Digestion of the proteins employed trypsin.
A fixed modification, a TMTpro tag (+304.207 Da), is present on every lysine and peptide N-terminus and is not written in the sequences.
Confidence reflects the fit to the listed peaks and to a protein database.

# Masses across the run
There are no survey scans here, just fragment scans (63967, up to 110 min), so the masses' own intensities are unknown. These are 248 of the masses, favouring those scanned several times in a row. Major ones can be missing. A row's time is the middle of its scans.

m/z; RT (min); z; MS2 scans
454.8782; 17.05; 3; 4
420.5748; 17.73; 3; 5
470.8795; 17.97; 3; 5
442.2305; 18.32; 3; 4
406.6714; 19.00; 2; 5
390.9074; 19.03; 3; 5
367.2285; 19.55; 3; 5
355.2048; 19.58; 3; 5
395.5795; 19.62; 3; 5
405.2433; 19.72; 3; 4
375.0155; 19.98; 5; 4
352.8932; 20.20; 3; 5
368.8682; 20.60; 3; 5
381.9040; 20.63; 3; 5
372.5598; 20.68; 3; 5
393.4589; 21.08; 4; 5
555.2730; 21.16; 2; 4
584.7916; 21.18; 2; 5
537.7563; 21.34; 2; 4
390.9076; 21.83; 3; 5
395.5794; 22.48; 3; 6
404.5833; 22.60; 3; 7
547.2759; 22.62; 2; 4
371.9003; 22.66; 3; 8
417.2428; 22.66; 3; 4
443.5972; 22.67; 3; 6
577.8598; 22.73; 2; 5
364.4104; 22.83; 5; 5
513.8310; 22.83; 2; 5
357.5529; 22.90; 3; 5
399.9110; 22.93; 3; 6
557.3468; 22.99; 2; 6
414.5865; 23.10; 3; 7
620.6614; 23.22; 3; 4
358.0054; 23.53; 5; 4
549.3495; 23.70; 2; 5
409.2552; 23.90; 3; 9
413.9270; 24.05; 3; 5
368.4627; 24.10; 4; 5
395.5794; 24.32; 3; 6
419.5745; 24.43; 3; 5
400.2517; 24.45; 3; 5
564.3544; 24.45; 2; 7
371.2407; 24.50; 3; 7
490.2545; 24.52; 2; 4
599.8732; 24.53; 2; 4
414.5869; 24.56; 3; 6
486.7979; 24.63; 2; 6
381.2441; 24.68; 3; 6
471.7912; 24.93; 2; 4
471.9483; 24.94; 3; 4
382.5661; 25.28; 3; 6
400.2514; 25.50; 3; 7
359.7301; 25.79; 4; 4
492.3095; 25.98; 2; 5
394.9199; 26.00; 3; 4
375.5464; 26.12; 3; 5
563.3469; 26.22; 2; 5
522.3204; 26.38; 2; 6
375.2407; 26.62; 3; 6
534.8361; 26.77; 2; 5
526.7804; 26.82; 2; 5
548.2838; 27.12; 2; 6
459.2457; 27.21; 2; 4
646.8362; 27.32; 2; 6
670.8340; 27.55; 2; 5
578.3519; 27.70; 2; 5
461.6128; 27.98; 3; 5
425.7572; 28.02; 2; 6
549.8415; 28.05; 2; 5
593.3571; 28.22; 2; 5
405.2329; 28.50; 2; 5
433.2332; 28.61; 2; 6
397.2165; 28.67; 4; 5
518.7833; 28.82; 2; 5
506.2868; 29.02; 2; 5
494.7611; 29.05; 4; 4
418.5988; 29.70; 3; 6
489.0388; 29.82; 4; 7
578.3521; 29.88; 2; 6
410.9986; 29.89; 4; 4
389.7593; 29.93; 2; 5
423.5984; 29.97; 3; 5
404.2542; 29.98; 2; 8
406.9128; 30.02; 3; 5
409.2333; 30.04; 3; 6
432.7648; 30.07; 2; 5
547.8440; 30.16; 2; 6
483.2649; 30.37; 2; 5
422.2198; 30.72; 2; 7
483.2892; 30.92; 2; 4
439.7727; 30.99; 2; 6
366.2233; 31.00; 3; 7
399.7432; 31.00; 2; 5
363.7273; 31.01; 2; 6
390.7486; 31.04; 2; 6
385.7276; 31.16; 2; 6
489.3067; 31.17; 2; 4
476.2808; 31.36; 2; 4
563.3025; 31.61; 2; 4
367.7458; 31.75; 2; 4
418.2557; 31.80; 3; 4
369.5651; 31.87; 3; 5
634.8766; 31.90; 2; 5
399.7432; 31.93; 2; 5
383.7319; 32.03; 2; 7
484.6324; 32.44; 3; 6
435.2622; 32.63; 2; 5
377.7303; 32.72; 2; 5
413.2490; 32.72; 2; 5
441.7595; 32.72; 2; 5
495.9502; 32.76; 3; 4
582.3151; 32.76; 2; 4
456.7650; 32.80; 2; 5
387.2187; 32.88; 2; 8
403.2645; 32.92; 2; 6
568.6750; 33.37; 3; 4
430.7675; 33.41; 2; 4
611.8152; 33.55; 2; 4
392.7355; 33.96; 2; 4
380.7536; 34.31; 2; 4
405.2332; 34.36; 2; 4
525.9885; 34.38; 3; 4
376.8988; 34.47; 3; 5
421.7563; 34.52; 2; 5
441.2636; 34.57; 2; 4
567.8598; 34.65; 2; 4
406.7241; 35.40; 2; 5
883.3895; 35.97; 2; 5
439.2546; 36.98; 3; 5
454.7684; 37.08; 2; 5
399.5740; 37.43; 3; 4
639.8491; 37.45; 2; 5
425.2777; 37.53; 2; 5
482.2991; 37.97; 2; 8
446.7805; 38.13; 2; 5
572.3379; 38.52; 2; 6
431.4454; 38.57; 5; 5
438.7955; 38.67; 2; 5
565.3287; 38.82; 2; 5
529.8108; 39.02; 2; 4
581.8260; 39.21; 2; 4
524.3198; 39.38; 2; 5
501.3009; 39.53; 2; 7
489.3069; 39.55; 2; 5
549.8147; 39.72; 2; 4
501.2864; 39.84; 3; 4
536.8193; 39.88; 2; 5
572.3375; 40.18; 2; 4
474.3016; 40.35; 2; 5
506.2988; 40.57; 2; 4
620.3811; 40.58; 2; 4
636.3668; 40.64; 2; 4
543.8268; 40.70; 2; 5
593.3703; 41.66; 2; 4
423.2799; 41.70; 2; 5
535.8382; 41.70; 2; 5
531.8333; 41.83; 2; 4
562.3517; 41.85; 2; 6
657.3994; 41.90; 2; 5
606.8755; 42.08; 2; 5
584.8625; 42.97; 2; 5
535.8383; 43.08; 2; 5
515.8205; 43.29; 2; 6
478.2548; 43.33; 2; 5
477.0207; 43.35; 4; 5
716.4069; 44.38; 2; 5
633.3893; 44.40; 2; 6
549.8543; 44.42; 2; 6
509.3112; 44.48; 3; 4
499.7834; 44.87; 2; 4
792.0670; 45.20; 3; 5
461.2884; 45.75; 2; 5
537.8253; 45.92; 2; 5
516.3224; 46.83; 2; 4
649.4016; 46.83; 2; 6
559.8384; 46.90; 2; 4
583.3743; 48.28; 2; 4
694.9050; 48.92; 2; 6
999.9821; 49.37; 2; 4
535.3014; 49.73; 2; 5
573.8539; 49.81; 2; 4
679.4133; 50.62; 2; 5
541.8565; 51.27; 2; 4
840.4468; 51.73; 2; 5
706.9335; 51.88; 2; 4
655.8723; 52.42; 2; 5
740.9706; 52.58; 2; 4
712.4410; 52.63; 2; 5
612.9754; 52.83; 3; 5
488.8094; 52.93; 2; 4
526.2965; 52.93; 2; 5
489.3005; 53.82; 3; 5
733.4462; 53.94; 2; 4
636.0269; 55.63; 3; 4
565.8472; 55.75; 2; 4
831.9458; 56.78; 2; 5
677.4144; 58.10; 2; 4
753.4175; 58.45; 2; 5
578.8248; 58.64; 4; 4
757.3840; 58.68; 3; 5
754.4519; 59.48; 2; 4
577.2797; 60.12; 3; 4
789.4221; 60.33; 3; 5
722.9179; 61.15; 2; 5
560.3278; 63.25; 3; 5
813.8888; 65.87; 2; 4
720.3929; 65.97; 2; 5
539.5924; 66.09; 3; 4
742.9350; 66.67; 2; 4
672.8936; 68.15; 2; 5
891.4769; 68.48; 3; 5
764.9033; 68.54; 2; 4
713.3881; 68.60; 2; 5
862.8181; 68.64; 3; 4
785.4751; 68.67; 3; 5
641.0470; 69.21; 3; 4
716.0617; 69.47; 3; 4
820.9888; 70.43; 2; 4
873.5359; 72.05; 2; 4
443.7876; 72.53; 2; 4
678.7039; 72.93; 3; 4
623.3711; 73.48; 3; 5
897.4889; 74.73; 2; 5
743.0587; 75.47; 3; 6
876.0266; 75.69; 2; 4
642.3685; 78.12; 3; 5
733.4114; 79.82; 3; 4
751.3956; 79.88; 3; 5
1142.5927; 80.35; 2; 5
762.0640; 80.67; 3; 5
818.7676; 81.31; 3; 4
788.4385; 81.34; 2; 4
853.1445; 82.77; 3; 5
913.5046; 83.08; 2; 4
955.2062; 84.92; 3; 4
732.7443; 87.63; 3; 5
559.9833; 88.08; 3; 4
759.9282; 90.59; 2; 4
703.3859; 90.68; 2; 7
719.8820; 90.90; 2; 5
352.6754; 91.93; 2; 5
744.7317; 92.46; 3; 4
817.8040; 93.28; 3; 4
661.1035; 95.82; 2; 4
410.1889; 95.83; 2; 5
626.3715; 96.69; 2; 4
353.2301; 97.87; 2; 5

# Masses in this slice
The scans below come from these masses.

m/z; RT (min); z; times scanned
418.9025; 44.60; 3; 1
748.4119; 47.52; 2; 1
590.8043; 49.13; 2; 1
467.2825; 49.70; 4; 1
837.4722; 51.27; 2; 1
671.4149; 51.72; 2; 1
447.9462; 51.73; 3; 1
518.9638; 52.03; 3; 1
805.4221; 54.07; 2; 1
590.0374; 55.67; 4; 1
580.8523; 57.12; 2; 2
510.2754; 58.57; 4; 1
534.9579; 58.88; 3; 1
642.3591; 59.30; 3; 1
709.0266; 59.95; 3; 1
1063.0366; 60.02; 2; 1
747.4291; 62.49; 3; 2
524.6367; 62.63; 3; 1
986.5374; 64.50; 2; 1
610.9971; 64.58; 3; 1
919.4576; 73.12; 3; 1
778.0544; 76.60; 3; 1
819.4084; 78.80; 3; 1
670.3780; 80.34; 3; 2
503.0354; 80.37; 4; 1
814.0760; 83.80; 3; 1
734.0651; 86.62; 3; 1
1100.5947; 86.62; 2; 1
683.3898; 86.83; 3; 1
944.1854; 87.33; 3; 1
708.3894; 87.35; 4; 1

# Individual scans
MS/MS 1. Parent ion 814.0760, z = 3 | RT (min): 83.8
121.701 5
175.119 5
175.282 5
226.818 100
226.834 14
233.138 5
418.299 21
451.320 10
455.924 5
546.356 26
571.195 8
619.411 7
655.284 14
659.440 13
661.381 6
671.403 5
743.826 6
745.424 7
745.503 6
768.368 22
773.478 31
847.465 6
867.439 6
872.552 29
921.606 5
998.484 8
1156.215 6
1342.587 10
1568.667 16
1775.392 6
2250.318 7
Best match: IQINVPEDNDMVLGMYER - 99%
Fragment assignments: y1 = 175.119, b1 = 418.299, b2 = 546.356, internal-PEDND = 571.195, y5 = 655.284, b3 = 659.440, y6 = 768.368, b4 = 773.478, y7 = 867.439, b5 = 872.552, y8 = 998.484, y11 = 1342.587, y13 = 1568.667

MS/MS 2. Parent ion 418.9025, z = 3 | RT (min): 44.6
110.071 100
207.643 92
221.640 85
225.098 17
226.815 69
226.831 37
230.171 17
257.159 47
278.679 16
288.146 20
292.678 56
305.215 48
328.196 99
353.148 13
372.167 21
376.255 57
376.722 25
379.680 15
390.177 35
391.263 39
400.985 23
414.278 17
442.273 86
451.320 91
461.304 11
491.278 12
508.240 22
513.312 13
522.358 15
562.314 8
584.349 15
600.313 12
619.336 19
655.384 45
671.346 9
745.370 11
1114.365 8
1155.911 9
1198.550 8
Best match: HAAAPLHSF - 99%
Fragment assignments: immonium H = 110.071, b1²⁺ = 221.640, internal-HS = 225.098, b2²⁺ = 257.159, b3²⁺ = 292.678, whole tag = 305.215, b4²⁺ = 328.196, y3-H2O = 372.167, b5²⁺ = 376.722, y3 = 390.177, a1 = 414.278, b1 = 442.273, b2 = 513.312, b3 = 584.349, y5 = 600.313, b4 = 655.384, y6 = 671.346

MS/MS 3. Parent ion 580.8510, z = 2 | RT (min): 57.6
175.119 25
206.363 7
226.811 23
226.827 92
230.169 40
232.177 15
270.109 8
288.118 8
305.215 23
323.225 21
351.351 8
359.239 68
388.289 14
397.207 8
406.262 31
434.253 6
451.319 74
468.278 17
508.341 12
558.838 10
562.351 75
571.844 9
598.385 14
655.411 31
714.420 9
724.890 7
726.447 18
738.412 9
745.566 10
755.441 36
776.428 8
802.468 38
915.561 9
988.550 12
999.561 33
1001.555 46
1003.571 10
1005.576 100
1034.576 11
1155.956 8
Best match: TPIADLAR - 90%
Fragment assignments: y1 = 175.119, whole tag = 305.215, y3 = 359.239, internal-PIAD = 397.207, b1 = 406.262, precursor-H2O²⁺ = 571.844, b3-H2O = 598.385, y7-NH3 = 738.412, y7 = 755.441, b5 = 802.468

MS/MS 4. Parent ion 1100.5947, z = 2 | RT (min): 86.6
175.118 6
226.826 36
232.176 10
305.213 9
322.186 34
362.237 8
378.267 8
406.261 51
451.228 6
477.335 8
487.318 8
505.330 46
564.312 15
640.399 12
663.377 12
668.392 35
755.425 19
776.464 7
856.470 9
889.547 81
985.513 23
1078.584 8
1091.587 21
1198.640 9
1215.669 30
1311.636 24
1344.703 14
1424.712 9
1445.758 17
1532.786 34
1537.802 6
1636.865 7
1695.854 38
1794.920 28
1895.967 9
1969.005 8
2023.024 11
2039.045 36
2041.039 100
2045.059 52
Best match: TVYSTENPDLLVLEFR - 99%
Fragment assignments: y1 = 175.118, whole tag = 305.213, y2 = 322.186, a1 = 378.267, b1 = 406.261, y3 = 451.228, a2 = 477.335, b2-H2O = 487.318, b2 = 505.330, y4 = 564.312, a3 = 640.399, y5 = 663.377, b3 = 668.392, b4 = 755.425, y6 = 776.464, b5 = 856.470, y7 = 889.547, b6 = 985.513, precursor-H2O²⁺ = 1091.587, y10-NH3 = 1198.640, y10 = 1215.669, b9 = 1311.636, y11 = 1344.703, b10 = 1424.712, y12 = 1445.758, y13 = 1532.786, b11 = 1537.802, b12 = 1636.865, y14 = 1695.854, y15 = 1794.920

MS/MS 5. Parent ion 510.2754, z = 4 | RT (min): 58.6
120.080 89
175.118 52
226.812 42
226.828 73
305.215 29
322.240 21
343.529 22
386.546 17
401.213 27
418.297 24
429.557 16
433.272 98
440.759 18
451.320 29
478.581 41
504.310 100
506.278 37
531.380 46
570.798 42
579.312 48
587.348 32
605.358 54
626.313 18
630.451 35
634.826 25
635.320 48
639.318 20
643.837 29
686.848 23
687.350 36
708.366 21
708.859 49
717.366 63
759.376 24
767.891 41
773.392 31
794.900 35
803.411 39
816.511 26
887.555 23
Best match: QATFEEMIARRPER - 99%
Fragment assignments: immonium F = 120.080, y1 = 175.118, whole tag = 305.215, y8³⁺ = 343.529, y9³⁺ = 386.546, y3 = 401.213, y10³⁺ = 429.557, b1 = 433.272, y7-NH3²⁺ = 440.759, y11³⁺ = 478.581, b2 = 504.310, y8-NH3²⁺ = 506.278, y9-NH3²⁺ = 570.798, y9²⁺ = 579.312, b3-H2O = 587.348, b3 = 605.358, y10-H2O²⁺ = 634.826, y10-NH3²⁺ = 635.320, y10²⁺ = 643.837, y11-H2O²⁺ = 708.366, y11-NH3²⁺ = 708.859, y11²⁺ = 717.366, y12-NH3²⁺ = 759.376, y12²⁺ = 767.891, y13-NH3²⁺ = 794.900, y13²⁺ = 803.411

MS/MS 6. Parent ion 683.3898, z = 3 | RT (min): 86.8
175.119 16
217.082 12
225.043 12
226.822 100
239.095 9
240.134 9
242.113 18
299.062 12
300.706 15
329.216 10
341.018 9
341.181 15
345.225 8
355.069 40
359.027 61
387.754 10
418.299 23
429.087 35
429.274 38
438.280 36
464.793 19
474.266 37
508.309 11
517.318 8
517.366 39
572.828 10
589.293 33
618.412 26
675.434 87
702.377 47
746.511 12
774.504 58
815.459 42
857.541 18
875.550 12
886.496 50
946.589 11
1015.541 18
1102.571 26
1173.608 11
Best match: IVTGVTASQ(+0.98)ALLDEAVR - 99%
Fragment assignments: y1 = 175.119, internal-SQ(+0.98) = 217.082, y3 = 345.225, b1 = 418.299, y4 = 474.266, b2 = 517.366, y5 = 589.293, b3 = 618.412, b4 = 675.434, y6 = 702.377, a5 = 746.511, b5 = 774.504, y7 = 815.459, b6-H2O = 857.541, b6 = 875.550, y8 = 886.496, b7 = 946.589, y9 = 1015.541, y10 = 1102.571, y11 = 1173.608

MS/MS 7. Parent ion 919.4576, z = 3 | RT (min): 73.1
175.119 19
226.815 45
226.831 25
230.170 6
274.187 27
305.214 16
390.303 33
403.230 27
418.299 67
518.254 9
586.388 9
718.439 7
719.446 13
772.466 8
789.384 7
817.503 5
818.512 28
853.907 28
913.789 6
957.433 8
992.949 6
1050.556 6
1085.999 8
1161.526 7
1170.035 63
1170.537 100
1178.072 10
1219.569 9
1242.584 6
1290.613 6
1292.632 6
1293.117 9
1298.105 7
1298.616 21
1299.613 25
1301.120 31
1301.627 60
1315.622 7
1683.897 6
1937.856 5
Best match: IPAWYDEAGNVYVGRNEDEVR - 90%
Fragment assignments: y1 = 175.119, y2 = 274.187, whole tag = 305.214, a1 = 390.303, y3 = 403.230, b1 = 418.299, y4 = 518.254, b3 = 586.388, b4 = 772.466, y14²⁺ = 789.384, y15²⁺ = 853.907, precursor-NH3³⁺ = 913.789, y8-NH3 = 957.433, y17²⁺ = 992.949, b6 = 1050.556, y18²⁺ = 1085.999, y20-NH3²⁺ = 1161.526, y20²⁺ = 1170.035, y20²⁺ isotope = 1170.537, y10-NH3 = 1219.569

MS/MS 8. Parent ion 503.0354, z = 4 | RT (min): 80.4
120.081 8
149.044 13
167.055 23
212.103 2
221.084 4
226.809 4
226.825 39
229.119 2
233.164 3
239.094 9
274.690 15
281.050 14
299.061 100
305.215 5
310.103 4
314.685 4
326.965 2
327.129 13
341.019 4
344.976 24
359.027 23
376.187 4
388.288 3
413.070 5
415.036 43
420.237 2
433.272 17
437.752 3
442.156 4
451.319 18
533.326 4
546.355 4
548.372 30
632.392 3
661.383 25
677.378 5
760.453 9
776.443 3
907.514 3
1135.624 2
Best match: QLDVFLDPNDPK - 99%
Fragment assignments: immonium F = 120.081, y2²⁺ = 274.690, whole tag = 305.215, internal-DPN = 327.129, internal-FLD = 376.187, b1 = 433.272, y5²⁺ = 437.752, internal-DPND = 442.156, y1 = 451.319, b2 = 546.355, y2 = 548.372, b3 = 661.383, b4 = 760.453, b5 = 907.514, b7 = 1135.624

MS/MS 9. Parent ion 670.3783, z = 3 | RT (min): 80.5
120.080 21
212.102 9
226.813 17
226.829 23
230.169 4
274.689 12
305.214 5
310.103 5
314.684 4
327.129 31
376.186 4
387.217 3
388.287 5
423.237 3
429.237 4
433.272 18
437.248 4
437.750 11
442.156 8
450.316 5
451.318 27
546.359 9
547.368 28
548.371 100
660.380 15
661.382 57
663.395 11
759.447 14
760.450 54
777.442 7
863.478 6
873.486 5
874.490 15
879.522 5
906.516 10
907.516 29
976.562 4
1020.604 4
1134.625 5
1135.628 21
Same neutral mass as scan 8, in a different charge state and at about the same time. Recurring here: that scan's b3, b4, b5, b7, y1, y2, y2²⁺ and y5²⁺.
Best match: QLDVFLDPNDPK - 99%
Fragment assignments: immonium F = 120.080, internal-PN = 212.102, y2²⁺ = 274.689, whole tag = 305.214, internal-DPN = 327.129, internal-FLD = 376.186, y5-NH3²⁺ = 429.237, b1 = 433.272, y5²⁺ = 437.750, internal-DPND = 442.156, y1 = 451.318, b2 = 546.359, y2 = 548.371, b3 = 661.382, y3 = 663.395, b4 = 760.450, y4 = 777.442, y5 = 874.490, a5 = 879.522, b5 = 907.516, b6 = 1020.604, b7 = 1135.628

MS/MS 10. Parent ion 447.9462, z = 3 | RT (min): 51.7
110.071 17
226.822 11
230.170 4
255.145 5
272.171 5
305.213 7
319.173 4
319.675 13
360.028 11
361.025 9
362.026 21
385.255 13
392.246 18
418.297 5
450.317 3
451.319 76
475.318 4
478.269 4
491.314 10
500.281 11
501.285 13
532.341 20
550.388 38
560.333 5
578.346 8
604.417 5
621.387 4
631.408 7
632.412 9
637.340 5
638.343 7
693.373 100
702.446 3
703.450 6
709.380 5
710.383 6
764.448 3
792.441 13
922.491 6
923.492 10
Best match: SVSDVVK - 99%
Fragment assignments: whole tag = 305.213, b1 = 392.246, y1 = 451.319, b2 = 491.314, y2 = 550.388, b3-H2O = 560.333, b3 = 578.346, b4 = 693.373, a5 = 764.448, b5 = 792.441
Likely also present: IGGVAHDLPR, charge 3, m/z 446.93; its peaks: y2 = 272.171, y3 = 385.255, b2 = 475.318, y4 = 500.281, b3 = 532.341, b4 = 631.408, y5 = 637.340, b5 = 702.446

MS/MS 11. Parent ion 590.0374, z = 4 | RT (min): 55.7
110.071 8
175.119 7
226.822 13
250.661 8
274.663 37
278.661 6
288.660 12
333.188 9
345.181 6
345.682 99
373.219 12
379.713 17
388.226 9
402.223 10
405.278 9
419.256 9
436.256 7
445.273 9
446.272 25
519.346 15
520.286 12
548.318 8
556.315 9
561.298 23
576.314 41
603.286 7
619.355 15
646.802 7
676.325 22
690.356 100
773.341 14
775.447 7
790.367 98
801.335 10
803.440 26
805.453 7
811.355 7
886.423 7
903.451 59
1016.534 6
Best match: NHYYEGHSMESVVFPTR - 90%
Fragment assignments: immonium H = 110.071, y1 = 175.119, b2²⁺ = 278.661, y3 = 373.219, b1 = 419.256, y4 = 520.286, b2 = 556.315, b7²⁺ = 603.286, y5 = 619.355, b8²⁺ = 646.802, y7 = 805.453, b11-H2O²⁺ = 811.355

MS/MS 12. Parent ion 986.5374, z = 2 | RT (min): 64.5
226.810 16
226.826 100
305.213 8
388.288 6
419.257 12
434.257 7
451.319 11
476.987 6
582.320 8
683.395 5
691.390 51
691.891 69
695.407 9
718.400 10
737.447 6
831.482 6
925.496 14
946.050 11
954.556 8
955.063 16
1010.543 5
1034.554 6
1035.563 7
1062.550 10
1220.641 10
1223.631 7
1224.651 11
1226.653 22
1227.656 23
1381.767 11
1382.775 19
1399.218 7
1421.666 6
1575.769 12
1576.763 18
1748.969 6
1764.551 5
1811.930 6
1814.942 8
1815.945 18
Best match: EGLNIMSGETGAGK - 90%
Fragment assignments: whole tag = 305.213, b1 = 434.257, y1 = 451.319, b4 = 718.400, y5 = 737.447, b5 = 831.482, y8 = 1010.543
Likely also present: NYLTEHPEATDPRDYLQSAK, charge 3, m/z 986.18; its peaks: b2 = 582.320, b3 = 695.407, b5 = 925.496, b6 = 1062.550, y9 = 1381.767, b11 = 1575.769

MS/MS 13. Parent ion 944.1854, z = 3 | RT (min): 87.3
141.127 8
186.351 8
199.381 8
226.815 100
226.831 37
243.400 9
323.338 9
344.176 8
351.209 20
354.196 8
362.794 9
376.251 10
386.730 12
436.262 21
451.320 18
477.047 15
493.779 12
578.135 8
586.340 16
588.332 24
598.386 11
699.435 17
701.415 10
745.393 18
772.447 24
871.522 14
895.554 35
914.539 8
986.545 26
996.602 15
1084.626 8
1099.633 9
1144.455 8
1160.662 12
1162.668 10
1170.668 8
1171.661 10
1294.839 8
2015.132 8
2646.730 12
Best match: APDLAVDIAEGDTVYTPVTFK - 99%
Fragment assignments: b1 = 376.251, y1 = 451.320, b3 = 588.332, y2 = 598.386, y3 = 699.435, b4 = 701.415, b5 = 772.447, b6 = 871.522, y5 = 895.554, b7 = 986.545, y6 = 996.602, b8 = 1099.633, b9 = 1170.668

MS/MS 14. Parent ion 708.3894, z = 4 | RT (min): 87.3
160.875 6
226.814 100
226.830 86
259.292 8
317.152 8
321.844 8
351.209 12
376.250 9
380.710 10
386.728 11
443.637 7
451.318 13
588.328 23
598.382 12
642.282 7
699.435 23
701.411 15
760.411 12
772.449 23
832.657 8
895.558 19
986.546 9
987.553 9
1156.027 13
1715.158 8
The same neutral mass as scan 13, at another charge and at about the same time. Recurring here: scan 13's b3, b4, b5, b7, y1, y2, y3 and y5.
Best match: APDLAVDIAEGDTVYTPVTFK - 90%
Fragment assignments: b1 = 376.250, y1 = 451.318, b3 = 588.328, y2 = 598.382, y3 = 699.435, b4 = 701.411, b5 = 772.449, y5 = 895.558, b7 = 986.546, b7 isotope = 987.553

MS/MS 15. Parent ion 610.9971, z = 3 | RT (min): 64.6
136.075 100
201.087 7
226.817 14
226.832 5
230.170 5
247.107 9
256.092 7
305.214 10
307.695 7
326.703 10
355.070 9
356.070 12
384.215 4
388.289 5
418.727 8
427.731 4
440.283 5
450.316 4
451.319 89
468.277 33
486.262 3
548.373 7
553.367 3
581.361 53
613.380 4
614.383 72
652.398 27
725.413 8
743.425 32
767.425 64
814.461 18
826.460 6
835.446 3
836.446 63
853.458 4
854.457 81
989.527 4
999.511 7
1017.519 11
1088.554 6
Best match: YIADSYAEYK - 99%
Fragment assignments: immonium Y = 136.075, internal-AE = 201.087, whole tag = 305.214, y2²⁺ = 307.695, a1 = 440.283, y1 = 451.319, b1 = 468.277, a2 = 553.367, b2 = 581.361, y2 = 614.383, b3 = 652.398, y3-H2O = 725.413, y3 = 743.425, b4 = 767.425, y4 = 814.461, a5 = 826.460, b5-H2O = 836.446, b5 = 854.457, a6 = 989.527, b6-H2O = 999.511, b6 = 1017.519, b7 = 1088.554

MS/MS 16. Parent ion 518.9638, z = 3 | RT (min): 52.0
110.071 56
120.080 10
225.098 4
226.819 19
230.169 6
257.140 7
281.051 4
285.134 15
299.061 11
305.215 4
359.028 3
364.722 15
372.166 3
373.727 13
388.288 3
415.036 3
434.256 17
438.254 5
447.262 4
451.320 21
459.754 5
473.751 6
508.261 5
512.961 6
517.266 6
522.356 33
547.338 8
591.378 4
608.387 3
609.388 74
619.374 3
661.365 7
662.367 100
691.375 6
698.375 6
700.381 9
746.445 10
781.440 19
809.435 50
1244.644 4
Best match: EIDFHSAK - 99%
Fragment assignments: immonium H = 110.071, immonium F = 120.080, internal-HS = 225.098, internal-FH-CO = 257.140, internal-FH = 285.134, whole tag = 305.215, y4-H2O²⁺ = 364.722, internal-FHS = 372.166, y4²⁺ = 373.727, b1 = 434.256, y5-H2O²⁺ = 438.254, y5²⁺ = 447.262, y1 = 451.320, b5²⁺ = 473.751, b6-H2O²⁺ = 508.261, precursor-H2O³⁺ = 512.961, b6²⁺ = 517.266, y2 = 522.356, b2 = 547.338, y3-H2O = 591.378, y3 = 609.388, b3 = 662.367, y4 = 746.445, a4 = 781.440, b4 = 809.435

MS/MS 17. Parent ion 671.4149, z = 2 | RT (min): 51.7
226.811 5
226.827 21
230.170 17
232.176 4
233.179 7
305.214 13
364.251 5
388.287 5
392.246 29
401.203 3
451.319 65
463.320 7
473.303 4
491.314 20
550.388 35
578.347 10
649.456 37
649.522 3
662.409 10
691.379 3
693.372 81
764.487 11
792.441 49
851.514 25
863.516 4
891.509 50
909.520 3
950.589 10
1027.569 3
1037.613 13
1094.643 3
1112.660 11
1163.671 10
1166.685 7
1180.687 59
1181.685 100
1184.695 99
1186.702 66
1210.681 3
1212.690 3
Same neutral mass as scan 10, at another charge and at about the same time. Recurring here: that scan's b1, b2, b3, b4, b5, y1 and y2.
Best match: SVSDVVK - 99%
Fragment assignments: whole tag = 305.214, a1 = 364.251, b1 = 392.246, internal-VSDV = 401.203, y1 = 451.319, a2 = 463.320, b2-H2O = 473.303, b2 = 491.314, y2 = 550.388, b3 = 578.347, y3 = 649.456, precursor-H2O²⁺ = 662.409, b4 = 693.372, y4 = 764.487, b5 = 792.441, y5 = 851.514, a6 = 863.516, b6 = 891.509, y6 = 950.589

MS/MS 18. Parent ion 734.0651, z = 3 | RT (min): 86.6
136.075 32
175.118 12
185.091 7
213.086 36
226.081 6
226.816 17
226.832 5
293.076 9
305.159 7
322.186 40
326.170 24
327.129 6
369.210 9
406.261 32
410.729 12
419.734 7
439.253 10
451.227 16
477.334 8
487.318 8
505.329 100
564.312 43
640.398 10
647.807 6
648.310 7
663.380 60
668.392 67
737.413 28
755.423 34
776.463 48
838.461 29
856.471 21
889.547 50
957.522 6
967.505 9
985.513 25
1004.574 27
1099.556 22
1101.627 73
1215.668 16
The same neutral mass as scan 4, at another charge and at about the same time. Recurring here: scan 4's y1, y2, y3, y4, y5, y6, y7 and y10.
Best match: TVYSTENPDLLVLEFR - 99%
Fragment assignments: immonium Y = 136.075, y1 = 175.118, internal-PD-CO = 185.091, internal-PD = 213.086, y2-NH3 = 305.159, y2 = 322.186, internal-PDL = 326.170, internal-NPD = 327.129, b1 = 406.261, internal-PDLL = 439.253, y3 = 451.227, a2 = 477.334, b2-H2O = 487.318, b2 = 505.329, y4 = 564.312, a3 = 640.398, y5 = 663.380, b3 = 668.392, b4-H2O = 737.413, b4 = 755.423, y6 = 776.463, b5-H2O = 838.461, b5 = 856.471, y7 = 889.547, a6 = 957.522, b6-H2O = 967.505, b6 = 985.513, y8 = 1004.574, b7 = 1099.556, y9 = 1101.627, y10 = 1215.668

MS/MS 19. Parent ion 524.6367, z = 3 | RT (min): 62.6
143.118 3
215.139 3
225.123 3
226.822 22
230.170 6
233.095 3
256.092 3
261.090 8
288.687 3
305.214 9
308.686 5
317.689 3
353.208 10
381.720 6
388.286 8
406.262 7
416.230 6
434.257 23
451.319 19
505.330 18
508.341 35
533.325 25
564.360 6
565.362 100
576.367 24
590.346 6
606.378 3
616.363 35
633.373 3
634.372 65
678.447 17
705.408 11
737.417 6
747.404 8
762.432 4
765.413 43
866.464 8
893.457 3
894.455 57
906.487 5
Best match: EVTMELGGK - 99%
Fragment assignments: internal-TM = 233.095, internal-ME = 261.090, whole tag = 305.214, a1 = 406.262, b1 = 434.257, y1 = 451.319, a2 = 505.330, y2 = 508.341, b2 = 533.325, y3 = 565.362, a3 = 606.378, b3-H2O = 616.363, b3 = 634.372, y4 = 678.447, a4 = 737.417, b4-H2O = 747.404, b4 = 765.413, a5 = 866.464, b5 = 894.455

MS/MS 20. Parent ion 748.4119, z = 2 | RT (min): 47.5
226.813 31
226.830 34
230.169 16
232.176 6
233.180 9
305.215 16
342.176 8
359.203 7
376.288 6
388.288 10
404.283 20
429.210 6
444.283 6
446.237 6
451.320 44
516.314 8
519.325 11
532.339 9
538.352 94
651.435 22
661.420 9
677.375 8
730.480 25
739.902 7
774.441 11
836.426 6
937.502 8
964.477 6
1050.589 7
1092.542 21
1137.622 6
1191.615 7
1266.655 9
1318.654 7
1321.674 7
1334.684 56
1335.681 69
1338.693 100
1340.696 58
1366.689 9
Best match: VQQNYLSPSR - 99%
Fragment assignments: whole tag = 305.215, y3-NH3 = 342.176, y3 = 359.203, a1 = 376.288, b1 = 404.283, y4-NH3 = 429.210, y4 = 446.237, b2 = 532.339, precursor-NH3²⁺ = 739.902, b4 = 774.441, y7 = 836.426, b5 = 937.502, y8 = 964.477, b6 = 1050.589, y9 = 1092.542, b7 = 1137.622

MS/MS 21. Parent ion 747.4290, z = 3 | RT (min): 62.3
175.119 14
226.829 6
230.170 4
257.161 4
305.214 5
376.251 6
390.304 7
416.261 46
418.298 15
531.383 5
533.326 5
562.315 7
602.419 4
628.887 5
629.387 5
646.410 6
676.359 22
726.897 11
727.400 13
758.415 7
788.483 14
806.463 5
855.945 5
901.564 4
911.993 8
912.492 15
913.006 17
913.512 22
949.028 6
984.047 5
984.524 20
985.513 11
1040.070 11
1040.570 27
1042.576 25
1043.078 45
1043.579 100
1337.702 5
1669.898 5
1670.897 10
Best match: IIAGEIQARPEQVDAAVR - 99%
Fragment assignments: y1 = 175.119, y2-NH3 = 257.161, whole tag = 305.214, a1 = 390.304, y4 = 416.261, b1 = 418.298, b2 = 531.383, b3 = 602.419, b9²⁺ = 628.887, b9²⁺ isotope = 629.387, y13²⁺ = 726.897, y13²⁺ isotope = 727.400, y7 = 758.415, b5 = 788.483, b6 = 901.564, y17²⁺ = 911.993, y17²⁺ isotope = 912.492, b14²⁺ = 913.006, b14²⁺ isotope = 913.512, b16²⁺ = 984.047

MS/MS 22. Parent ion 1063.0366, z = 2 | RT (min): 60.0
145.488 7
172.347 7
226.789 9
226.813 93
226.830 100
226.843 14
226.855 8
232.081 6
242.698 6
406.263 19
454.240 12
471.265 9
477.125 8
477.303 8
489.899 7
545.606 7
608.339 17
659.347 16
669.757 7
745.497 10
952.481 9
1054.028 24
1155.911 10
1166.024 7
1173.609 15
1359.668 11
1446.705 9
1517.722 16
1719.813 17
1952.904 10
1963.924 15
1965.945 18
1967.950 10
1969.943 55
Best match: TAMASGESQWITSPQAR - 99%
Fragment assignments: b1 = 406.263, y4-NH3 = 454.240, y4 = 471.265, b2 = 477.303, b3 = 608.339, y6 = 659.347, b7 = 952.481, precursor-H2O²⁺ = 1054.028, y10 = 1173.609, y12 = 1359.668, y13 = 1446.705, y14 = 1517.722, y16 = 1719.813

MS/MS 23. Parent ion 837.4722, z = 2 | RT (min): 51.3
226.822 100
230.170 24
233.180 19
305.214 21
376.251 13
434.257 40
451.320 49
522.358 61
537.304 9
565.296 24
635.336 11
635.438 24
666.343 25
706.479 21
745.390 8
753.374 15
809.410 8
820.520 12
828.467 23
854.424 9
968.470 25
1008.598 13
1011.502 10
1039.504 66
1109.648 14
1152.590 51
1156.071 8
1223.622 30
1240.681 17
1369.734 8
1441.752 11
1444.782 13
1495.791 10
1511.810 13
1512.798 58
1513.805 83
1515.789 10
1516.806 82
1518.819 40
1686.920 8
Best match: EMTSTNAIAK - 99%
Fragment assignments: whole tag = 305.214, b1 = 434.257, y1 = 451.320, y2 = 522.358, a2 = 537.304, b2 = 565.296, y3 = 635.438, b3 = 666.343, y4 = 706.479, b4 = 753.374, y5 = 820.520, precursor-H2O²⁺ = 828.467, b5 = 854.424, b6 = 968.470, y7 = 1008.598, b7 = 1039.504, y8 = 1109.648, b8 = 1152.590, b9 = 1223.622, y9 = 1240.681

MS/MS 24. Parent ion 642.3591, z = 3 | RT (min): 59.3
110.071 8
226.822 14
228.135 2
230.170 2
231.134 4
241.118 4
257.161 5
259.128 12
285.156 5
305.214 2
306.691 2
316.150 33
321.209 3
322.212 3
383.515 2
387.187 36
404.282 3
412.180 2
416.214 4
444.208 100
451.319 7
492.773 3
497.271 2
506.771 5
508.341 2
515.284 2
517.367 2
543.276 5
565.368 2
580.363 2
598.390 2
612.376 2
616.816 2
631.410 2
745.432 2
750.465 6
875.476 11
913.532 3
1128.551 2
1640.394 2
Best match: VLNEDHYGLEK - 99%
Fragment assignments: immonium H = 110.071, whole tag = 305.214, b1 = 404.282, y1 = 451.319, b6²⁺ = 506.771, b2 = 517.367, y2 = 580.363, b8²⁺ = 616.816, b3 = 631.410, y4 = 750.465, b5 = 875.476, y5 = 913.532

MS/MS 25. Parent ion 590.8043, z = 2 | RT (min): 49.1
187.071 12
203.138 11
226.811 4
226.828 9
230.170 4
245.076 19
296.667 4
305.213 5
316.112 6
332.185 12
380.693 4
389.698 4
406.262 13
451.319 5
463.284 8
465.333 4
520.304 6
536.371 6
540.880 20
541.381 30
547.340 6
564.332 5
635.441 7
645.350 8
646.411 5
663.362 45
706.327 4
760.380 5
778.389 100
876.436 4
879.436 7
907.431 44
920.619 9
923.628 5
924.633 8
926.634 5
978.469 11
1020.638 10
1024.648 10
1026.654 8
Best match: TGEADEAAL - 99%
Fragment assignments: internal-GE = 187.071, y2 = 203.138, internal-DE = 245.076, whole tag = 305.213, internal-EAD = 316.112, b1 = 406.262, b2 = 463.284, a3 = 564.332, b4-H2O = 645.350, b4 = 663.362, b5-H2O = 760.380, b5 = 778.389, a6 = 879.436, b6 = 907.431, b7 = 978.469

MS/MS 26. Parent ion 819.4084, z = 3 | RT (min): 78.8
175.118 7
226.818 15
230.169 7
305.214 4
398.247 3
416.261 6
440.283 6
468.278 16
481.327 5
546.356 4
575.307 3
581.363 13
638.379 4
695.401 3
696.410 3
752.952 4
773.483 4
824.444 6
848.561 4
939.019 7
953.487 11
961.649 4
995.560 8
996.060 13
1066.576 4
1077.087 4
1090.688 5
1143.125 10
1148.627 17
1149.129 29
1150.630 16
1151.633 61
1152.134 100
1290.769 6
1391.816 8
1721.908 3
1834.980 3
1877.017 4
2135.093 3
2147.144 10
Best match: IQINVPEDNDM(+15.99)VLGMYER - 35%; IQINVPEDNDMVLGM(+15.99)YER - 25%; something else - 40%
Fragment assignments, assuming the first: y1 = 175.118, whole tag = 305.214, b2 = 546.356, b4 = 773.483
Likely also present: YLGGEELTEAEIKGALR, charge 3, m/z 819.80; its peaks: y4 = 416.261, b2 = 581.363, b3 = 638.379, b4 = 695.401, b5 = 824.444, y5 = 848.561, b6 = 953.487, y6 = 961.649, b7 = 1066.576, y7 = 1090.688, y9 = 1290.769, y10 = 1391.816

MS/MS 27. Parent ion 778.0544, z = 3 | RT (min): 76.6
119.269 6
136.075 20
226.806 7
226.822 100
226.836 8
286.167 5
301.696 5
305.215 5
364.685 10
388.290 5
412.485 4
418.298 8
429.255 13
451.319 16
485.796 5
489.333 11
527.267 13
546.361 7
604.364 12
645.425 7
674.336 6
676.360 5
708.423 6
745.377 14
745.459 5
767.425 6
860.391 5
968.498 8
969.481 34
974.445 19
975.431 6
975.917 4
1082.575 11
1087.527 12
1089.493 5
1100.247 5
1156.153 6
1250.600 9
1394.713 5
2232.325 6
Best match: IAN(+0.98)YSDIYINDAFGASHR - 99%
Fragment assignments: immonium Y = 136.075, whole tag = 305.215, b1 = 418.298, b2 = 489.333, y5 = 527.267, b3 = 604.364, y6 = 674.336, y7 = 745.377, b4 = 767.425, y8 = 860.391, b6 = 969.481, y9 = 974.445, b7 = 1082.575, y10 = 1087.527, y11 = 1250.600

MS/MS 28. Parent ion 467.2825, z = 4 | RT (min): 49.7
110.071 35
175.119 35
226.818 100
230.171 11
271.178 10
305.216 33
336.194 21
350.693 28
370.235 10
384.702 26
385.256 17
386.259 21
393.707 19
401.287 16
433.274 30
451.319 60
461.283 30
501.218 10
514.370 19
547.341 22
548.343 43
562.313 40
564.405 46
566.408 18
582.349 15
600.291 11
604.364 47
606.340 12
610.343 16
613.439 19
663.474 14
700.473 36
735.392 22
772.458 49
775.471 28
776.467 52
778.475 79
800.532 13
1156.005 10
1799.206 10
Best match: ELGVPEHHVIK - 99%
Fragment assignments: immonium H = 110.071, whole tag = 305.216, y1 = 451.319, internal-PEHH = 501.218, b2 = 547.341, y2 = 564.405, y7²⁺ = 582.349, internal-PEHHV = 600.291, b3 = 604.364, y3 = 663.474, y4 = 800.532

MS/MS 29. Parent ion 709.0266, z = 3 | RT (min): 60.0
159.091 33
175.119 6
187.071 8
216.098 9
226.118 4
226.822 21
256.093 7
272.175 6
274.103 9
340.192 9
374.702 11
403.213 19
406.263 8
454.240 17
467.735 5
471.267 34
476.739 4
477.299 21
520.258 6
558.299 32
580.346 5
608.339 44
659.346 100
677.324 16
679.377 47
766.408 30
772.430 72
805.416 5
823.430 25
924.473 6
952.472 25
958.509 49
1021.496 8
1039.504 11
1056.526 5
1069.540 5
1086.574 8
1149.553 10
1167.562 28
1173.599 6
Same neutral mass as scan 22, at another charge and at about the same time. The peaks in common include that scan's b1, b2, b3, b7, y4, y6 and y10.
Best match: TAMASGESQWITSPQAR - 99%
Fragment assignments: immonium W = 159.091, y1 = 175.119, internal-GE = 187.071, internal-SQ = 216.098, internal-PQ = 226.118, internal-SGE-H2O = 256.093, internal-SGE = 274.103, b1 = 406.263, y4-NH3 = 454.240, y4 = 471.267, b2 = 477.299, y5 = 558.299, a3 = 580.346, b3 = 608.339, y6 = 659.346, b4 = 679.377, b5 = 766.408, y7 = 772.430, b6-H2O = 805.416, b6 = 823.430, a7 = 924.473, b7 = 952.472, y8 = 958.509, b8-H2O = 1021.496, b8 = 1039.504, y9-NH3 = 1069.540, y9 = 1086.574, b9-H2O = 1149.553, b9 = 1167.562, y10 = 1173.599

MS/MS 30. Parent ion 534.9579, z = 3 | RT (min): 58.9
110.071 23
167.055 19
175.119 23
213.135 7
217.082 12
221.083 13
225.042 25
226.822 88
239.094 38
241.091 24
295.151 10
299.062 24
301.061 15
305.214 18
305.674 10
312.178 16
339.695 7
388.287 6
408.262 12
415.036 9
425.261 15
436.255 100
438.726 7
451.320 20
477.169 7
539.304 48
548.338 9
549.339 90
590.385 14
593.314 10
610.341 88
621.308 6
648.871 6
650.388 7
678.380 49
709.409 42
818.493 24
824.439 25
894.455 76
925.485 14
Best match: MLETDVANLHR - 99%
Fragment assignments: immonium H = 110.071, y1 = 175.119, y3²⁺ = 213.135, internal-TD = 217.082, y2-NH3 = 295.151, whole tag = 305.214, y5²⁺ = 305.674, y2 = 312.178, a1 = 408.262, y3 = 425.261, b1 = 436.255, y4 = 539.304, b2 = 549.339, y5-NH3 = 593.314, y5 = 610.341, a3 = 650.388, b3 = 678.380, y6 = 709.409, y7 = 824.439, b5 = 894.455, y8 = 925.485

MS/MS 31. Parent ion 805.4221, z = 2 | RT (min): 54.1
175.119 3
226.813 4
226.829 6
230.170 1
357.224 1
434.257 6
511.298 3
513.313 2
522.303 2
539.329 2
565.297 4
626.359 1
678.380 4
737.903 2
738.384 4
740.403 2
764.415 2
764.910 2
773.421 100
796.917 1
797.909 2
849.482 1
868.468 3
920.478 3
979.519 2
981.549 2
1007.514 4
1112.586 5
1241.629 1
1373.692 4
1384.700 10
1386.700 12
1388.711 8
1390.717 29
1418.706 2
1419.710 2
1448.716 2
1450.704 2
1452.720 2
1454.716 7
Best match: EMLQNSPM(+15.99)ALR - 90%
Fragment assignments: y1 = 175.119, b1 = 434.257, y5-CH4SO = 539.329, b2 = 565.297, y6-CH4SO = 626.359, b3 = 678.380, y7-CH4SO = 740.403, precursor-CH4SO²⁺ = 773.421, y8-CH4SO = 868.468, b5 = 920.478, a6 = 979.519, y9-CH4SO = 981.549, b6 = 1007.514, y10-CH4SO = 1112.586, b10-NH3 = 1418.706, b10-NH3 isotope = 1419.710

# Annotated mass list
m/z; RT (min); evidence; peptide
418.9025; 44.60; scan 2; HAAAPLHSF
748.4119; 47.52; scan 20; VQQNYLSPSR
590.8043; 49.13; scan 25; TGEADEAAL
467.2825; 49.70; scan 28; ELGVPEHHVIK
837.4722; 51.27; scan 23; EMTSTNAIAK
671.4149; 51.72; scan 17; SVSDVVK
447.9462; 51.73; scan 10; SVSDVVK
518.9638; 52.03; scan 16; EIDFHSAK
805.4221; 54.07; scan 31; EMLQNSPM(+15.99)ALR
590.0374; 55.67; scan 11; NHYYEGHSMESVVFPTR
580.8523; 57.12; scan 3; TPIADLAR
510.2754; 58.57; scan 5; QATFEEMIARRPER
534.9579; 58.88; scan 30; MLETDVANLHR
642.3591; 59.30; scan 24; VLNEDHYGLEK
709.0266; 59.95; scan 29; TAMASGESQWITSPQAR
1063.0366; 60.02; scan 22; TAMASGESQWITSPQAR
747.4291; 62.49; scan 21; IIAGEIQARPEQVDAAVR
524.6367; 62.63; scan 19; EVTMELGGK
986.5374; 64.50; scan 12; EGLNIMSGETGAGK
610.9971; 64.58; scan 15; YIADSYAEYK
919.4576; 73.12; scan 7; IPAWYDEAGNVYVGRNEDEVR
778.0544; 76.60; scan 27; IAN(+0.98)YSDIYINDAFGASHR
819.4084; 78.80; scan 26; IQINVPEDNDM(+15.99)VLGMYER (only a guess)
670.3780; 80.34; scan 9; QLDVFLDPNDPK
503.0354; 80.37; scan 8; QLDVFLDPNDPK
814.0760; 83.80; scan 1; IQINVPEDNDMVLGMYER
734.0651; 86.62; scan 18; TVYSTENPDLLVLEFR
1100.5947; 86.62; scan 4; TVYSTENPDLLVLEFR
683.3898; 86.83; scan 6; IVTGVTASQ(+0.98)ALLDEAVR
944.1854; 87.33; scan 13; APDLAVDIAEGDTVYTPVTFK
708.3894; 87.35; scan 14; APDLAVDIAEGDTVYTPVTFK